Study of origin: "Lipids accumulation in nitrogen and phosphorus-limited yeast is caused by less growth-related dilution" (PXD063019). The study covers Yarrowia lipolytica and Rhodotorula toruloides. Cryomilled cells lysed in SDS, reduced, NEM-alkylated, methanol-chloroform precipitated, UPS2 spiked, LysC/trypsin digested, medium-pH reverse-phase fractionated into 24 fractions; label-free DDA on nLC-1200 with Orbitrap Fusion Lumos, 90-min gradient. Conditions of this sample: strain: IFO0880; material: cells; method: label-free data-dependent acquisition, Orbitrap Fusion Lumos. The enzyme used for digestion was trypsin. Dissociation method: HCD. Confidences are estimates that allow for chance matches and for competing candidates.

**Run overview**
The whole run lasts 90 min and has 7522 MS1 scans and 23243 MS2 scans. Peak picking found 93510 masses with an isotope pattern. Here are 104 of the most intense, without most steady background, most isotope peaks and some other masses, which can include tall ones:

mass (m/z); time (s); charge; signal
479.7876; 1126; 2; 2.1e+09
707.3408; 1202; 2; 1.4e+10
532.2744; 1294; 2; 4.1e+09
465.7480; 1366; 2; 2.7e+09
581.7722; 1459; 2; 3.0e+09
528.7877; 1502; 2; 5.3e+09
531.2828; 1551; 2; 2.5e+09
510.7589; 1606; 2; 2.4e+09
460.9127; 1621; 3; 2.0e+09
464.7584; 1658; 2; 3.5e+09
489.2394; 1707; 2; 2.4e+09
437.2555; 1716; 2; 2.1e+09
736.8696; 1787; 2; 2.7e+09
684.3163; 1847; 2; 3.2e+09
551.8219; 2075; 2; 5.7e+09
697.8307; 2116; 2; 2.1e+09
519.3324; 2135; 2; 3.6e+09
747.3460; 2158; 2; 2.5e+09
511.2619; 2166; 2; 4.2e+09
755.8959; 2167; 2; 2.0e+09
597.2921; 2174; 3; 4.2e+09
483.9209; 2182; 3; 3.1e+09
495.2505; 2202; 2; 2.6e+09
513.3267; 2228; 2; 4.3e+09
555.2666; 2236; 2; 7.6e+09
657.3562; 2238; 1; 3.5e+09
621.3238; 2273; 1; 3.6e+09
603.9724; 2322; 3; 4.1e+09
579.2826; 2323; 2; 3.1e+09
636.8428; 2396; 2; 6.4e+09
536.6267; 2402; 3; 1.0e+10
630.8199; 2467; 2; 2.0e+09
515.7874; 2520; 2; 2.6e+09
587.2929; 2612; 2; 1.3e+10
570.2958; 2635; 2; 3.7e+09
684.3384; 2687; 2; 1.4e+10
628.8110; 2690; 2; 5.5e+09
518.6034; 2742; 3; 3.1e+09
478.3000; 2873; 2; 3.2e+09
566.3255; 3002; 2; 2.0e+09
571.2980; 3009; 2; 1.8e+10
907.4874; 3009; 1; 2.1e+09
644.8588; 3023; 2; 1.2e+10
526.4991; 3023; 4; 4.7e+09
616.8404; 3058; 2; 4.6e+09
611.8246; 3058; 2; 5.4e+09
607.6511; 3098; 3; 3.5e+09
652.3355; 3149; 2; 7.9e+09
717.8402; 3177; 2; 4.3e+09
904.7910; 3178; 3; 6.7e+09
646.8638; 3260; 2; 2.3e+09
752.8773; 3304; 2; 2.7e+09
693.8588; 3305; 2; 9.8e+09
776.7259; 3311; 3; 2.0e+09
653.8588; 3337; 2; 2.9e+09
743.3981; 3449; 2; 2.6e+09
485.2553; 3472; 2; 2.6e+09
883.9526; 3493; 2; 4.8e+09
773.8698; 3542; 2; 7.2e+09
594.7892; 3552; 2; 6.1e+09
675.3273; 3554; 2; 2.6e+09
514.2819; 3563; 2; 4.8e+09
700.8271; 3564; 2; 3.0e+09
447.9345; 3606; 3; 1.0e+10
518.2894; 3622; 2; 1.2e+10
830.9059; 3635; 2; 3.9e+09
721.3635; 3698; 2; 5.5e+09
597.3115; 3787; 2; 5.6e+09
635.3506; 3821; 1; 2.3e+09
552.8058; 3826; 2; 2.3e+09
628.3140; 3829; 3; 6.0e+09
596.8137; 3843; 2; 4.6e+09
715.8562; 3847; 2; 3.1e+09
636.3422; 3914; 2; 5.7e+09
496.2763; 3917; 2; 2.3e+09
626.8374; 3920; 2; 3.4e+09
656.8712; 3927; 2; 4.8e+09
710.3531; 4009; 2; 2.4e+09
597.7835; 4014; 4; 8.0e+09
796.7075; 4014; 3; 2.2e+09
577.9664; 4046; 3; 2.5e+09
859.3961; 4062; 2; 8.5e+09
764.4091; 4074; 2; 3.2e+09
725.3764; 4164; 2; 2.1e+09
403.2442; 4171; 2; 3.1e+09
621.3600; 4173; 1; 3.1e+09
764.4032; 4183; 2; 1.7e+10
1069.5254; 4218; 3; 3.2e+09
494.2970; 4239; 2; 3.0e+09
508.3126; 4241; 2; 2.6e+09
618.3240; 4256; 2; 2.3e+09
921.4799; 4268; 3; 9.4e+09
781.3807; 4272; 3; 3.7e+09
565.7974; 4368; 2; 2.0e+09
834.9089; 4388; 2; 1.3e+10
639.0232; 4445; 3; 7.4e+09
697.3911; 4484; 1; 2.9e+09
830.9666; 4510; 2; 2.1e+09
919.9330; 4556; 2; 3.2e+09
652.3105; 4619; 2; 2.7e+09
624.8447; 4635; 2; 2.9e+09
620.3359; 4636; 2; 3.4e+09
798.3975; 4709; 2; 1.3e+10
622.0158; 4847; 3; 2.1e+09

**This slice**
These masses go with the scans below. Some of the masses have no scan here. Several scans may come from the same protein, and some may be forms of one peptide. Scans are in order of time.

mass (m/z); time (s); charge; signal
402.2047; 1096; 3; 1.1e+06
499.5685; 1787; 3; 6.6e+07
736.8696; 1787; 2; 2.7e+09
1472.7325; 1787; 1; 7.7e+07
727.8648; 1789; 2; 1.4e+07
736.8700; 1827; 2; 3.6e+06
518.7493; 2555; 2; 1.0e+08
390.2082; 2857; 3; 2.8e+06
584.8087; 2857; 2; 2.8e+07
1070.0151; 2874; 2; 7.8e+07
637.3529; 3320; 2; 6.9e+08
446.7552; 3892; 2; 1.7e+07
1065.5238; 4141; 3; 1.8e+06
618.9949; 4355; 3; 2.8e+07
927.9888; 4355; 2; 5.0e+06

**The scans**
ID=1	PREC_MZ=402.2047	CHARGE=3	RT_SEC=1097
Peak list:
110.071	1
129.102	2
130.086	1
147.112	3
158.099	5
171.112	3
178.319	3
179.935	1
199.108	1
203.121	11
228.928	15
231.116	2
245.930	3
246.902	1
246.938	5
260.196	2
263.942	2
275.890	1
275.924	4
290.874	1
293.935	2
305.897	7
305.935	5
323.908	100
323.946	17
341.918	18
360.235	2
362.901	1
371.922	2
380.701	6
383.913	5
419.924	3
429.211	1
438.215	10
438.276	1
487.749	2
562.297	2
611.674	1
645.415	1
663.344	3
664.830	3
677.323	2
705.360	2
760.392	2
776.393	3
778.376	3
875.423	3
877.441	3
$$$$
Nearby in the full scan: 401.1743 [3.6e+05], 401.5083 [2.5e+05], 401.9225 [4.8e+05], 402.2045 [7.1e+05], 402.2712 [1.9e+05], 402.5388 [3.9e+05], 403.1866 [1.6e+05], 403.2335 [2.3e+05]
Leading candidate: no reliable match

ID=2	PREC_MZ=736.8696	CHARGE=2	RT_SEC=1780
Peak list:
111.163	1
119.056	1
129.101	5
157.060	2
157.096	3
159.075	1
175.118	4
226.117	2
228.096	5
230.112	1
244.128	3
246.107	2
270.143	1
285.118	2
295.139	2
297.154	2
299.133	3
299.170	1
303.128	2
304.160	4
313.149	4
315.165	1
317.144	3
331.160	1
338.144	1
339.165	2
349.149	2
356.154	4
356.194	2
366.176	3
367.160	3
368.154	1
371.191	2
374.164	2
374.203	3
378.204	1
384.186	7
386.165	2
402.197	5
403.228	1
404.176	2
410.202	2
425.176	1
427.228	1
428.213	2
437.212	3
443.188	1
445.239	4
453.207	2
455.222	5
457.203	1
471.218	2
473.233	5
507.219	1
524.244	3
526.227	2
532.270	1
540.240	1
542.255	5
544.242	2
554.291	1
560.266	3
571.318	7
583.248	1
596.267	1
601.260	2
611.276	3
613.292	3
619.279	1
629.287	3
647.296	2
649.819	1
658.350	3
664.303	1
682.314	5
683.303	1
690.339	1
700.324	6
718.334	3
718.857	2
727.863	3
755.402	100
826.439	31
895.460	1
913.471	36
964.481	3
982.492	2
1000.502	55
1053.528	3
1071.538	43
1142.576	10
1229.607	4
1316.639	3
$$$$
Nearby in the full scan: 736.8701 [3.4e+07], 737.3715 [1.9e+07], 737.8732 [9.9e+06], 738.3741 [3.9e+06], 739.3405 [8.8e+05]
Leading candidate: GVSSAASSAPSPAVER - 99%
Protein: BY PROTMAP: gi|472583233|gb|EMS20876.1| RAN protein binding protein [Rhodosporidium toruloides NP11] gi|647402642|emb|CDR48855.1| RHTO0S21e00298g1_1 [Rhodosporidium toruloides] (FGENESH: predicted gene_9.103, A0A0K3CNZ3)
Assigned peaks:
* 175.118 = y1 +R
* 304.160 = y2 +E
* 403.228 = y3 +V
* 571.318 = y5 +PA
* 658.350 = y6 +S
* 755.402 = y7 +P
* 826.439 = y8 +A
* 913.471 = y9 +S
* 1000.502 = y10 +S
* 1071.538 = y11 +A
* 1142.576 = y12 +A
* 1229.607 = y13 +S
* 1316.639 = y14 +S
* 157.096 = b2 +GV
* 244.128 = b3 +S
* 331.160 = b4 +S
* 402.197 = b5 +A
* 473.233 = b6 +A
* 560.266 = b7 +S
* 647.296 = b8 +S
* 718.334 = b9 +A
* 554.291 = y5-NH3
* 895.460 = y9-H2O
* 982.492 = y10-H2O
* 1053.528 = y11-H2O
* 649.819 = y14-H2O^2
* 226.117 = b3-H2O
* 313.149 = b4-H2O
* 384.186 = b5-H2O
* 455.222 = b6-H2O
* 542.255 = b7-H2O
* 629.287 = b8-H2O
* 700.324 = b9-H2O
* 129.101 = a2
* 374.203 = a5
* 445.239 = a6
* 532.270 = a7
* 690.339 = a9
* 727.863 = precursor-H2O^2
* 159.075 = internal SA
* 228.096 = internal SSA-H2O
* 230.112 = internal SAA
* 246.107 = internal SSA
* 317.144 = internal SSAA

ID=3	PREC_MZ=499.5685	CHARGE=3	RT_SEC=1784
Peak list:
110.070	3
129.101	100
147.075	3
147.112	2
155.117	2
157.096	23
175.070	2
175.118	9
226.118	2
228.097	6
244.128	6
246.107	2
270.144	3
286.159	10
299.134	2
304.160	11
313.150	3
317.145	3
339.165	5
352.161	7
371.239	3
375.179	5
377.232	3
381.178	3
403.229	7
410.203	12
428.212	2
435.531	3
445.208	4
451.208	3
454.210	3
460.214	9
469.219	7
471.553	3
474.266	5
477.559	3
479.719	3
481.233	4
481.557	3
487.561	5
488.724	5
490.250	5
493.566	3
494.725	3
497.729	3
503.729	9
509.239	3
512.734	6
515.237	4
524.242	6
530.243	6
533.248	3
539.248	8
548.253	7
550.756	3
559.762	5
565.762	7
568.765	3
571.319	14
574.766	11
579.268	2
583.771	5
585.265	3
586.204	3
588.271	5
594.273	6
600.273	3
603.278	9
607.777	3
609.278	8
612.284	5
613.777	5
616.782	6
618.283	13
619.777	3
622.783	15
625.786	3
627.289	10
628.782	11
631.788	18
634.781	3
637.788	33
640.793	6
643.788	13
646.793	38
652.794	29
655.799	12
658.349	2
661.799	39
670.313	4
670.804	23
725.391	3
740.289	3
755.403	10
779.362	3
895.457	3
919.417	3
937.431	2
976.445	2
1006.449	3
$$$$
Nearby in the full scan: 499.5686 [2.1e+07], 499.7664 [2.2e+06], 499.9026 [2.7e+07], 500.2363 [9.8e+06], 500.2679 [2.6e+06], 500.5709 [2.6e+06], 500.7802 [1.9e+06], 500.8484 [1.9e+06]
Leading candidate: unassigned

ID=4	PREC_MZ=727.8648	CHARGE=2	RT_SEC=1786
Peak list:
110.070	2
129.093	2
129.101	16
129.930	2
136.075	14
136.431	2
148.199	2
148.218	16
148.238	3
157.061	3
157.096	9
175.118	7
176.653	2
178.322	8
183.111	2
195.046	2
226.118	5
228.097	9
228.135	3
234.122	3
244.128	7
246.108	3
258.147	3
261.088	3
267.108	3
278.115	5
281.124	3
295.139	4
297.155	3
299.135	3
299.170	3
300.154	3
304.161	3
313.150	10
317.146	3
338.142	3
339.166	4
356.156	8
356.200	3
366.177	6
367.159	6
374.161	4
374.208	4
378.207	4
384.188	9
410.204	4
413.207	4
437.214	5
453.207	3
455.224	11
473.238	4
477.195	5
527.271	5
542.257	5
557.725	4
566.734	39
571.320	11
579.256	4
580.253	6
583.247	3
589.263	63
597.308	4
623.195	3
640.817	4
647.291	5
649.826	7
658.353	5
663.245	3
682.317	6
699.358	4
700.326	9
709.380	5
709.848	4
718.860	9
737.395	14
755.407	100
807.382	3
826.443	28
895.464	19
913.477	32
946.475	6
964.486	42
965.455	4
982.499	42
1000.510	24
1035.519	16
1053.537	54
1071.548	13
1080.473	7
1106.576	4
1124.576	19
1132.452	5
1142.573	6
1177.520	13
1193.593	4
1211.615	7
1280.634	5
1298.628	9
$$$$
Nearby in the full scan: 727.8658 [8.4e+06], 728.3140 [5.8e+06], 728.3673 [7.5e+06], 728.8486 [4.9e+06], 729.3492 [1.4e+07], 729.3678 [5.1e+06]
Leading candidate: GVSSAAS[-18.0106]SAPSPAVER - 40% or GVSSAASS[-18.0106]APSPAVER - 25% or GVSS[-18.0106]AASSAPSPAVER - 25%
The doubt is over which residue is modified.
Protein: BY PROTMAP: gi|472583233|gb|EMS20876.1| RAN protein binding protein [Rhodosporidium toruloides NP11] gi|647402642|emb|CDR48855.1| RHTO0S21e00298g1_1 [Rhodosporidium toruloides] (FGENESH: predicted gene_9.103, A0A0K3CNZ3)
Assigned peaks for the leading candidate:
* 175.118 = y1 +R
* 304.161 = y2 +E
* 571.320 = y5 +PAV
* 658.353 = y6 +S
* 755.407 = y7 +P
* 826.443 = y8 +A
* 913.477 = y9 +S
* 982.499 = y10 +S[-18.0106]
* 1053.537 = y11 +A
* 527.271 = y11^2
* 1124.576 = y12 +A
* 1211.615 = y13 +S
* 1298.628 = y14 +S
* 649.826 = y14^2
* 699.358 = y15^2 +V
* 157.096 = b2 +GV
* 244.128 = b3 +S
* 473.238 = b6 +SAA
* 542.257 = b7 +S[-18.0106]
* 700.326 = b9 +SA
* 1280.634 = b15
* 737.395 = y7-H2O
* 895.464 = y9-H2O
* 964.486 = y10-H2O
* 965.455 = y10-NH3
* 1035.519 = y11-H2O
* 1106.576 = y12-H2O
* 1193.593 = y13-H2O
* 597.308 = y13-H2O^2
* 640.817 = y14-H2O^2
* 226.118 = b3-H2O
* 313.150 = b4-H2O
* 384.188 = b5-H2O
* 455.224 = b6-H2O
* 682.317 = b9-H2O
* 129.101 = a2
* 718.860 = precursor-H2O^2
* 157.061 = internal S[-18.0106]S
* 228.097 = internal AS[-18.0106]S
* 246.108 = internal SSA
* 299.135 = internal SAAS[-18.0106]
* 300.154 = internal AVE
* 317.146 = internal SSAA

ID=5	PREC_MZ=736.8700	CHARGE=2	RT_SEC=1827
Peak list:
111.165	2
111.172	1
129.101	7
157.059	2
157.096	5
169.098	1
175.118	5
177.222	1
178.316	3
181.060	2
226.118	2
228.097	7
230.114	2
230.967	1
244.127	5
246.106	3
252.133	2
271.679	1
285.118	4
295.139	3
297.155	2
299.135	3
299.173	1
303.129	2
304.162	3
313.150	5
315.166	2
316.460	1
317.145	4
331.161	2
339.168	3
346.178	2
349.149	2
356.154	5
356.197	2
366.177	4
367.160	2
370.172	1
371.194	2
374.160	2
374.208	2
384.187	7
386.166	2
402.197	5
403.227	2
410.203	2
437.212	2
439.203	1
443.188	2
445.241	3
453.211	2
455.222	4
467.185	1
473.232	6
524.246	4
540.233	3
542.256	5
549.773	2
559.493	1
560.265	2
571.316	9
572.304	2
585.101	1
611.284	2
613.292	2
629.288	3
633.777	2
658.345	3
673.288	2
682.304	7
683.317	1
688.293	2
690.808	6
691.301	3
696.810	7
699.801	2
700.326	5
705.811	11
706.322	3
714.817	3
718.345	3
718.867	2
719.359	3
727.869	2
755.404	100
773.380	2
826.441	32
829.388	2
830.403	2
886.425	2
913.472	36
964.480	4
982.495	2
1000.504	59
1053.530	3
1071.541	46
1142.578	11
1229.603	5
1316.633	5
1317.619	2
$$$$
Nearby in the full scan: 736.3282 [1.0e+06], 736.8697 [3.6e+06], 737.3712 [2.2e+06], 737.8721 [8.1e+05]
Same precursor as scan 2. Shared peaks include scan 2's y7, y8, y9, y10, y11, y12, y13 and y14.
Leading candidate: GVSSAASSAPSPAVER - 99%
Protein: BY PROTMAP: gi|472583233|gb|EMS20876.1| RAN protein binding protein [Rhodosporidium toruloides NP11] gi|647402642|emb|CDR48855.1| RHTO0S21e00298g1_1 [Rhodosporidium toruloides] (FGENESH: predicted gene_9.103, A0A0K3CNZ3)
Assigned peaks:
* 175.118 = y1 +R
* 304.162 = y2 +E
* 403.227 = y3 +V
* 571.316 = y5 +PA
* 658.345 = y6 +S
* 755.404 = y7 +P
* 826.441 = y8 +A
* 913.472 = y9 +S
* 1000.504 = y10 +S
* 1071.541 = y11 +A
* 1142.578 = y12 +A
* 1229.603 = y13 +S
* 1316.633 = y14 +S
* 157.096 = b2 +GV
* 244.127 = b3 +S
* 331.161 = b4 +S
* 402.197 = b5 +A
* 473.232 = b6 +A
* 560.265 = b7 +S
* 718.345 = b9 +SA
* 982.495 = y10-H2O
* 1053.530 = y11-H2O
* 226.118 = b3-H2O
* 313.150 = b4-H2O
* 384.187 = b5-H2O
* 455.222 = b6-H2O
* 542.256 = b7-H2O
* 629.288 = b8-H2O
* 700.326 = b9-H2O
* 129.101 = a2
* 445.241 = a6
* 727.869 = precursor-H2O^2
* 169.098 = internal AP
* 228.097 = internal SSA-H2O
* 230.114 = internal SAA
* 246.106 = internal SSA
* 317.145 = internal SSAA

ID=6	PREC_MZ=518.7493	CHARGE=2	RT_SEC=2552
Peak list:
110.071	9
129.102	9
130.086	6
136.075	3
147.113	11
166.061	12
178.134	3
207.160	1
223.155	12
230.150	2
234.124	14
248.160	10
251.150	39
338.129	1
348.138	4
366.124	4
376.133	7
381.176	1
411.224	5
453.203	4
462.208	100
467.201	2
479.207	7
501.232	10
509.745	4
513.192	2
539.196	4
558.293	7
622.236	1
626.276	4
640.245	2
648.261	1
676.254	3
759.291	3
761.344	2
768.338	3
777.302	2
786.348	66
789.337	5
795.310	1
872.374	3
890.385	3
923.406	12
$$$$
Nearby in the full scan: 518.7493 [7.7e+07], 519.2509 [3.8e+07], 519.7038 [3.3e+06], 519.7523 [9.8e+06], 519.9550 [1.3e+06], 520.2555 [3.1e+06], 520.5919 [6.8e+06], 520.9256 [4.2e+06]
Leading candidate: LHC[+125.0477]FYTK - 99%
Protein: BY PROTMAP: gi|472583233|gb|EMS20876.1| RAN protein binding protein [Rhodosporidium toruloides NP11] gi|647402642|emb|CDR48855.1| RHTO0S21e00298g1_1 [Rhodosporidium toruloides] (FGENESH: predicted gene_9.103, A0A0K3CNZ3)
Assigned peaks:
* 147.113 = y1 +K
* 248.160 = y2 +T
* 411.224 = y3 +Y
* 558.293 = y4 +F
* 786.348 = y5 +C[+125.0477]
* 923.406 = y6 +H
* 462.208 = y6^2
* 251.150 = b2 +LH
* 479.207 = b3 +C[+125.0477]
* 626.276 = b4 +F
* 789.337 = b5 +Y
* 890.385 = b6 +T
* 129.102 = y1-H2O
* 130.086 = y1-NH3
* 230.150 = y2-H2O
* 768.338 = y5-H2O
* 453.203 = y6-H2O^2
* 872.374 = b6-H2O
* 223.155 = a2
* 761.344 = a5
* 509.745 = precursor-H2O^2
* 338.129 = internal HC[+125.0477]-CO
* 348.138 = internal C[+125.0477]F-CO
* 366.124 = internal HC[+125.0477]
* 376.133 = internal C[+125.0477]F
* 513.192 = internal HC[+125.0477]F
* 539.196 = internal C[+125.0477]FY
* 640.245 = internal C[+125.0477]FYT
* 676.254 = internal HC[+125.0477]FY
* 110.071 = Imm-H
* 136.075 = Imm-Y

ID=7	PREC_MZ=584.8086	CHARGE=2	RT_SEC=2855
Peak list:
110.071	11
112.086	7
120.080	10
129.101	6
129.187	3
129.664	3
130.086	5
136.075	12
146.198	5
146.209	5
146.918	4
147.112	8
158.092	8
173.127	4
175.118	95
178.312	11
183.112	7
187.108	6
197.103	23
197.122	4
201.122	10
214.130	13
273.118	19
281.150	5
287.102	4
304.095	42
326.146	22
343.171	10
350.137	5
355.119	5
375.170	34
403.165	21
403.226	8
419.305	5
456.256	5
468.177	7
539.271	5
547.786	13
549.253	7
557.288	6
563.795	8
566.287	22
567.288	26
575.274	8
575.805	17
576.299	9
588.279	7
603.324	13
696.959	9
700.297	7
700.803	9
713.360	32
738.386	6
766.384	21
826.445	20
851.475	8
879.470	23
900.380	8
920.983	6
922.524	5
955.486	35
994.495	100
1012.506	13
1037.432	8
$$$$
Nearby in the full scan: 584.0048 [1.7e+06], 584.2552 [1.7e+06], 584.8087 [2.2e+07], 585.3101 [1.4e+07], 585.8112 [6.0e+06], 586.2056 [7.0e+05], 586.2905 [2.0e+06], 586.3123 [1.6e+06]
Leading candidate: GRELFYIDR - 99%
Protein: RNA-binding protein 25 (AAT19DRAFT_9120, A0A2T0AJ86)
Assigned peaks:
* 175.118 = y1 +R
* 403.226 = y3 +ID
* 566.287 = y4 +Y
* 713.360 = y5 +F
* 826.445 = y6 +L
* 955.486 = y7 +E
* 214.130 = b2 +GR
* 343.171 = b3 +E
* 456.256 = b4 +L
* 603.324 = b5 +F
* 766.384 = b6 +Y
* 879.470 = b7 +I
* 994.495 = b8 +D
* 158.092 = y1-NH3
* 273.118 = y2-NH3
* 547.786 = y8-NH3^2
* 197.103 = b2-NH3
* 326.146 = b3-NH3
* 738.386 = a6
* 851.475 = a7
* 575.805 = precursor-H2O^2
* 576.299 = precursor-NH3^2
* 112.086 = Imm-R-NH3
* 120.080 = Imm-F
* 136.075 = Imm-Y

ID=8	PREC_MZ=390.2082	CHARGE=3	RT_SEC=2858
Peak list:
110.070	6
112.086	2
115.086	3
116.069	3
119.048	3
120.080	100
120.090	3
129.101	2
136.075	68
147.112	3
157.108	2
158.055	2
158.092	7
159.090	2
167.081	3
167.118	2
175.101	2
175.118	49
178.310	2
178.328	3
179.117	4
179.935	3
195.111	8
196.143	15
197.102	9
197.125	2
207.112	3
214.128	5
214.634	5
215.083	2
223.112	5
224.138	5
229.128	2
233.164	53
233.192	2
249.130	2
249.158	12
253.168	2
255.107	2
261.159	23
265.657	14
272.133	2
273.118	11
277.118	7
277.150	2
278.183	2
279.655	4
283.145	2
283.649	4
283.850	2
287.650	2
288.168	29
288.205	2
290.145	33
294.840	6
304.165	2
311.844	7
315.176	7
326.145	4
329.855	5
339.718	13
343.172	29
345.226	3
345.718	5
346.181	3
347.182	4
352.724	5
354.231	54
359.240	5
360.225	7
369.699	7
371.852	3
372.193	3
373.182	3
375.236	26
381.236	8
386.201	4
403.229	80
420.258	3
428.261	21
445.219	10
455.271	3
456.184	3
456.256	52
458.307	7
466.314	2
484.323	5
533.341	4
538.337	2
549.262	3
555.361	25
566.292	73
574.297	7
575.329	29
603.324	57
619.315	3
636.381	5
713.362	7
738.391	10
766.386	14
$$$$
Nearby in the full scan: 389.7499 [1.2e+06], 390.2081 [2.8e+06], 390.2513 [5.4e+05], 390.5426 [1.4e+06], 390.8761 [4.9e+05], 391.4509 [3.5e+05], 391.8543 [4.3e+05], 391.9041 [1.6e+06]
The same neutral mass as scan 7, in a different charge state and at about the same time. Shared peaks include scan 7's b3, b4, b5, b6, y1, y3, y4 and y5.
Leading candidate: GRELFYIDR - 99%
Protein: RNA-binding protein 25 (AAT19DRAFT_9120, A0A2T0AJ86)
Assigned peaks:
* 175.118 = y1 +R
* 290.145 = y2 +D
* 403.229 = y3 +I
* 566.292 = y4 +Y
* 283.649 = y4^2
* 713.362 = y5 +F
* 214.128 = b2 +GR
* 343.172 = b3 +E
* 456.256 = b4 +L
* 603.324 = b5 +F
* 766.386 = b6 +Y
* 157.108 = y1-H2O
* 158.092 = y1-NH3
* 272.133 = y2-H2O
* 273.118 = y2-NH3
* 386.201 = y3-NH3
* 549.262 = y4-NH3
* 197.102 = b2-NH3
* 326.145 = b3-NH3
* 315.176 = a3
* 428.261 = a4
* 575.329 = a5
* 738.391 = a6
* 233.164 = internal LF-CO
* 261.159 = internal LF
* 112.086 = Imm-R-NH3
* 120.080 = Imm-F
* 136.075 = Imm-Y

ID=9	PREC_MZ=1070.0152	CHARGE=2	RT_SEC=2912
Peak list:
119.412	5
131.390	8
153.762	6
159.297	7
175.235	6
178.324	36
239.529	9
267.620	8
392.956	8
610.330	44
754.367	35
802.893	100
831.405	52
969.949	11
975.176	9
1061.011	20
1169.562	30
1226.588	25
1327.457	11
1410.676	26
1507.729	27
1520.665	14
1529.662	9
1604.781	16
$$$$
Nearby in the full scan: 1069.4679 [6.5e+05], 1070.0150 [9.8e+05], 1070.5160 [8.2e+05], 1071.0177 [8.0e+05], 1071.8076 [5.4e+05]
Leading candidate: SLGGYGPPPSGPGGYGGAPPSGPR - 90%
Protein: RNA-binding protein 25 (AAT19DRAFT_9120, A0A2T0AJ86)
Assigned peaks:
* 610.330 = y6
* 1169.562 = y13
* 1226.588 = y14 +G
* 1410.676 = y16 +PS
* 1507.729 = y17 +P
* 754.367 = y17^2
* 1604.781 = y18 +P
* 802.893 = y18^2
* 831.405 = y19^2 +G
* 969.949 = y22^2 +GGY
* 1061.011 = precursor-H2O^2

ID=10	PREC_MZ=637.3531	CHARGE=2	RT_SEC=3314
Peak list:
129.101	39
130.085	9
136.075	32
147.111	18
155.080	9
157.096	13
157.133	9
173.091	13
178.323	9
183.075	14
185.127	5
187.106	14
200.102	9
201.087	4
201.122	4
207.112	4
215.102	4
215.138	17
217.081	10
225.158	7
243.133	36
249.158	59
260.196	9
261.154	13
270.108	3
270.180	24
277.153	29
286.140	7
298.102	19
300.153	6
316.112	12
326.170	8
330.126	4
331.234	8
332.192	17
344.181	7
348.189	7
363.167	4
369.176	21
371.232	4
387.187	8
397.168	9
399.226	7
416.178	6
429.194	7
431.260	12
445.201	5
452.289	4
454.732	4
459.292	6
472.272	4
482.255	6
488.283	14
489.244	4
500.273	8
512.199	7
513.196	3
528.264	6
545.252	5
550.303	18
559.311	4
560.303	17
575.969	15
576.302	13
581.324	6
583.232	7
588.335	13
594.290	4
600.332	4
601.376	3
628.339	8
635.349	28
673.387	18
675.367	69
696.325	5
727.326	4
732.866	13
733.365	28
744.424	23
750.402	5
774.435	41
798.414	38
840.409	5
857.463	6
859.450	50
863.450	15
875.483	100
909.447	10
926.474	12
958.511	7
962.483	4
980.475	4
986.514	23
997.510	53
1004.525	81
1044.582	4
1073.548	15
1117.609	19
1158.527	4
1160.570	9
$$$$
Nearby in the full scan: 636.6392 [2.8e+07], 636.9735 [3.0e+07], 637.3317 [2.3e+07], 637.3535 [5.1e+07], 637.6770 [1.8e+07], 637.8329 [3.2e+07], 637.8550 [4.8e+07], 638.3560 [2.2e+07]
Leading candidate: GVIETVSEQALK - 65% or GVLETVSEQALK - 35%
Leucine and isoleucine cannot be told apart here.
Protein: BY PROTMAP: gi|472583233|gb|EMS20876.1| RAN protein binding protein [Rhodosporidium toruloides NP11] gi|647402642|emb|CDR48855.1| RHTO0S21e00298g1_1 [Rhodosporidium toruloides] (FGENESH: predicted gene_9.103, A0A0K3CNZ3)
Assigned peaks for the leading candidate:
* 147.111 = y1 +K
* 260.196 = y2 +L
* 331.234 = y3 +A
* 459.292 = y4 +Q
* 588.335 = y5 +E
* 675.367 = y6 +S
* 774.435 = y7 +V
* 875.483 = y8 +T
* 1004.525 = y9 +E
* 1117.609 = y10 +I
* 559.311 = y10^2
* 157.096 = b2 +GV
* 270.180 = b3 +I
* 399.226 = b4 +E
* 500.273 = b5 +T
* 130.085 = y1-NH3
* 857.463 = y8-H2O
* 986.514 = y9-H2O
* 550.303 = y10-H2O^2
* 600.332 = y11-NH3^2
* 482.255 = b5-H2O
* 581.324 = b6-H2O
* 129.101 = a2
* 371.232 = a4
* 326.170 = internal IET-H2O
* 344.181 = internal IET
* 416.178 = internal SEQA

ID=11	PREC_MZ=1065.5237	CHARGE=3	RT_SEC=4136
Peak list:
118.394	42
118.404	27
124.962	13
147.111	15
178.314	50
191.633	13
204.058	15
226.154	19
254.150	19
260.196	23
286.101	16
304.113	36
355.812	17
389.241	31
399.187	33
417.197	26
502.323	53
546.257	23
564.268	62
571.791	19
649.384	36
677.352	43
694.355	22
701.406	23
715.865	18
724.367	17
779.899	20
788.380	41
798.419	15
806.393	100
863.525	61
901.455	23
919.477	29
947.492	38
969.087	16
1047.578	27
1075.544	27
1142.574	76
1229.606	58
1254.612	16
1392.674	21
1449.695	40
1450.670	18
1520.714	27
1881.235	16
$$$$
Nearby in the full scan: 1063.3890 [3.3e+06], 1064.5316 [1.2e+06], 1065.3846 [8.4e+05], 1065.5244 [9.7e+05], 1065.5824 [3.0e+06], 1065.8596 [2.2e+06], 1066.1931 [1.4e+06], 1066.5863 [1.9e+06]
Leading candidate: GAPGVAADVSHIPTNSTVAGYSPDNN[+0.9840]GIAEALK - 70% or GAPGVAADVSHIPTNSTVAGYSPDN[+0.9840]NGIAEALK - 20%
The doubt is over which residue is modified.
Protein: Malate dehydrogenase (B0I71DRAFT_133931, A0A371C2V5, Yarrowia lipolytica)
Assigned peaks for the leading candidate:
* 147.111 = y1 +K
* 260.196 = y2 +L
* 701.406 = y7
* 1142.574 = y11
* 571.791 = y11^2
* 1229.606 = y12 +S
* 1392.674 = y13 +Y
* 1449.695 = y14 +G
* 1520.714 = y15 +A
* 1075.544 = b12
* 694.355 = b15^2 +PTN
* 788.380 = b17^2 +ST
* 254.150 = internal PGV

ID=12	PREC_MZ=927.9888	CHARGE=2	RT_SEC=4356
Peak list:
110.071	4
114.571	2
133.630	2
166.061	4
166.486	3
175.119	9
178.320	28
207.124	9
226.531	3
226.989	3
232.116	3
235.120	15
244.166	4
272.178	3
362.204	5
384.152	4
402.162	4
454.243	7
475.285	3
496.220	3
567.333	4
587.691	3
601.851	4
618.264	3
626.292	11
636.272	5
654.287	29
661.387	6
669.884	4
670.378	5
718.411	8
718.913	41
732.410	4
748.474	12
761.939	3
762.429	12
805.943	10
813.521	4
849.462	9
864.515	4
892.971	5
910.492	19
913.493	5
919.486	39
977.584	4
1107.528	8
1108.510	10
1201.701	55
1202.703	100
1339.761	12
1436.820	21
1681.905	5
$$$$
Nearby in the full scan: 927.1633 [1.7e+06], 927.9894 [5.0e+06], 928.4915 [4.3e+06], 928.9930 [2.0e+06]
Leading candidate: ASSSSPHPQLDYLALLR - 90%
Protein: FGENESH: predicted gene_2.43 protein (FGENESH: predicted gene_2.43, A0A0K3C828)
Assigned peaks:
* 175.119 = y1 +R
* 748.474 = y6
* 1201.701 = y10
* 669.884 = y11^2 +H
* 718.411 = y12^2 +P
* 654.287 = b7
* 402.162 = b5-H2O
* 636.272 = b7-H2O
* 626.292 = a7
* 919.486 = precursor-NH3^2
* 110.071 = Imm-H

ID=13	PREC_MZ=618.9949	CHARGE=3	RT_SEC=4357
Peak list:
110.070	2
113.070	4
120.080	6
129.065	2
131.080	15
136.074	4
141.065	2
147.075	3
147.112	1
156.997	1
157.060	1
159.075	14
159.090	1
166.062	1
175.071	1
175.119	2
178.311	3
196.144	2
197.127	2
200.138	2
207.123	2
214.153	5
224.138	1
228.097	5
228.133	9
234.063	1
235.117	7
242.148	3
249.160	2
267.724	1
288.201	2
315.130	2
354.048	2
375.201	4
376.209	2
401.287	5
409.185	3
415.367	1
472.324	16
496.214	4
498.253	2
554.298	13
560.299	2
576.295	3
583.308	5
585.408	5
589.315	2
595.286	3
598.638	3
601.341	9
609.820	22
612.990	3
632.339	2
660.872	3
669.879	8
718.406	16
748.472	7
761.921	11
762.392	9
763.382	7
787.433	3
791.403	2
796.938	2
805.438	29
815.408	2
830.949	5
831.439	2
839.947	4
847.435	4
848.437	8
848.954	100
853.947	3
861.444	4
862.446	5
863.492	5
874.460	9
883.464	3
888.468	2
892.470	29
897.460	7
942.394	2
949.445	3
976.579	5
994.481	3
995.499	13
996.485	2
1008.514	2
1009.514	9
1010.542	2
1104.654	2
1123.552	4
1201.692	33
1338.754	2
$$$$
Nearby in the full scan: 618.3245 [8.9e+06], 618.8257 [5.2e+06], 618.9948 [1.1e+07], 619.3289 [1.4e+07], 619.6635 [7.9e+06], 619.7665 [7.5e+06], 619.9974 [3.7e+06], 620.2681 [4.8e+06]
The same neutral mass as scan 12, in a different charge state and at about the same time. Shared peaks include scan 12's y1, y6, y10, y11^2 and y12^2.
Leading candidate: ASSSSPHPQLDYLALLR - 99%
Protein: FGENESH: predicted gene_2.43 protein (FGENESH: predicted gene_2.43, A0A0K3C828)
Assigned peaks:
* 175.119 = y1 +R
* 288.201 = y2 +L
* 401.287 = y3 +L
* 472.324 = y4 +A
* 585.408 = y5 +L
* 748.472 = y6 +Y
* 863.492 = y7 +D
* 976.579 = y8 +L
* 1201.692 = y10 +PQ
* 1338.754 = y11 +H
* 669.879 = y11^2
* 718.406 = y12^2 +P
* 761.921 = y13^2 +S
* 805.438 = y14^2 +S
* 848.954 = y15^2 +S
* 892.470 = y16^2 +S
* 159.075 = b2 +AS
* 660.872 = y11-H2O^2
* 839.947 = y15-H2O^2
* 883.464 = y16-H2O^2
* 141.065 = b2-H2O
* 228.097 = b3-H2O
* 315.130 = b4-H2O
* 131.080 = a2
* 612.990 = precursor-H2O^3
* 147.075 = internal SS-CO
* 157.060 = internal SS-H2O
* 175.071 = internal SS
* 207.123 = internal PH-CO
* 214.153 = internal QL-CO
* 235.117 = internal PH
* 242.148 = internal QL
* 409.185 = internal SSPH
* 110.070 = Imm-H
* 136.074 = Imm-Y
Probably co-isolated: INFVWIDSNK [z=2] - y1 147.112, b2 228.133, b3 375.201, y5 576.295, y7 861.444, y8 1008.514

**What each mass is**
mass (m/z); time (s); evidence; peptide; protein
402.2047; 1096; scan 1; unlabelled; -
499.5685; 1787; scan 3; unlabelled; -
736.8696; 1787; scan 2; GVSSAASSAPSPAVER; BY PROTMAP: gi|472583233|gb|EMS20876.1| RAN protein binding protein [Rhodosporidium toruloides NP11] gi|647402642|emb|CDR48855.1| RHTO0S21e00298g1_1 [Rhodosporidium toruloides] (A0A0K3CNZ3)
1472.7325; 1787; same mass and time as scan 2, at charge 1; GVSSAASSAPSPAVER; BY PROTMAP: gi|472583233|gb|EMS20876.1| RAN protein binding protein [Rhodosporidium toruloides NP11] gi|647402642|emb|CDR48855.1| RHTO0S21e00298g1_1 [Rhodosporidium toruloides] (A0A0K3CNZ3)
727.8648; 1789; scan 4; GVSSAAS[-18.0106]SAPSPAVER (site uncertain); BY PROTMAP: gi|472583233|gb|EMS20876.1| RAN protein binding protein [Rhodosporidium toruloides NP11] gi|647402642|emb|CDR48855.1| RHTO0S21e00298g1_1 [Rhodosporidium toruloides] (A0A0K3CNZ3)
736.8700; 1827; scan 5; GVSSAASSAPSPAVER; BY PROTMAP: gi|472583233|gb|EMS20876.1| RAN protein binding protein [Rhodosporidium toruloides NP11] gi|647402642|emb|CDR48855.1| RHTO0S21e00298g1_1 [Rhodosporidium toruloides] (A0A0K3CNZ3)
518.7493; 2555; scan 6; LHC[+125.0477]FYTK; BY PROTMAP: gi|472583233|gb|EMS20876.1| RAN protein binding protein [Rhodosporidium toruloides NP11] gi|647402642|emb|CDR48855.1| RHTO0S21e00298g1_1 [Rhodosporidium toruloides] (A0A0K3CNZ3)
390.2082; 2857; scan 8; GRELFYIDR; RNA-binding protein 25 (A0A2T0AJ86)
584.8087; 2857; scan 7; GRELFYIDR; RNA-binding protein 25 (A0A2T0AJ86)
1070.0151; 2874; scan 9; SLGGYGPPPSGPGGYGGAPPSGPR; RNA-binding protein 25 (A0A2T0AJ86)
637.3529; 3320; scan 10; GVIETVSEQALK (I or L uncertain); BY PROTMAP: gi|472583233|gb|EMS20876.1| RAN protein binding protein [Rhodosporidium toruloides NP11] gi|647402642|emb|CDR48855.1| RHTO0S21e00298g1_1 [Rhodosporidium toruloides] (A0A0K3CNZ3)
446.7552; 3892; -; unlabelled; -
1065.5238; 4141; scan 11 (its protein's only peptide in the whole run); GAPGVAADVSHIPTNSTVAGYSPDNN[+0.9840]GIAEALK (site uncertain); Malate dehydrogenase (A0A371C2V5) (rests on one peptide)
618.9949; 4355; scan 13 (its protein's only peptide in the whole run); ASSSSPHPQLDYLALLR; FGENESH: predicted gene_2.43 protein (A0A0K3C828) (rests on one peptide)
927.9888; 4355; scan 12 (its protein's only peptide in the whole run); ASSSSPHPQLDYLALLR; FGENESH: predicted gene_2.43 protein (A0A0K3C828) (rests on one peptide)

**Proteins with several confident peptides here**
- Scans 2, 4, 5, 6 and 10: 3 peptides of BY PROTMAP: gi|472583233|gb|EMS20876.1| RAN protein binding protein [Rhodosporidium toruloides NP11] gi|647402642|emb|CDR48855.1| RHTO0S21e00298g1_1 [Rhodosporidium toruloides] (FGENESH: predicted gene_9.103, A0A0K3CNZ3). These scans cover residues 38-44, 334-349 and 382-393 of its 509 residues.
- Scans 7, 8 and 9: 2 peptides of RNA-binding protein 25 (AAT19DRAFT_9120, A0A2T0AJ86). These scans cover residues 22-45 and 420-428 of its 675 residues.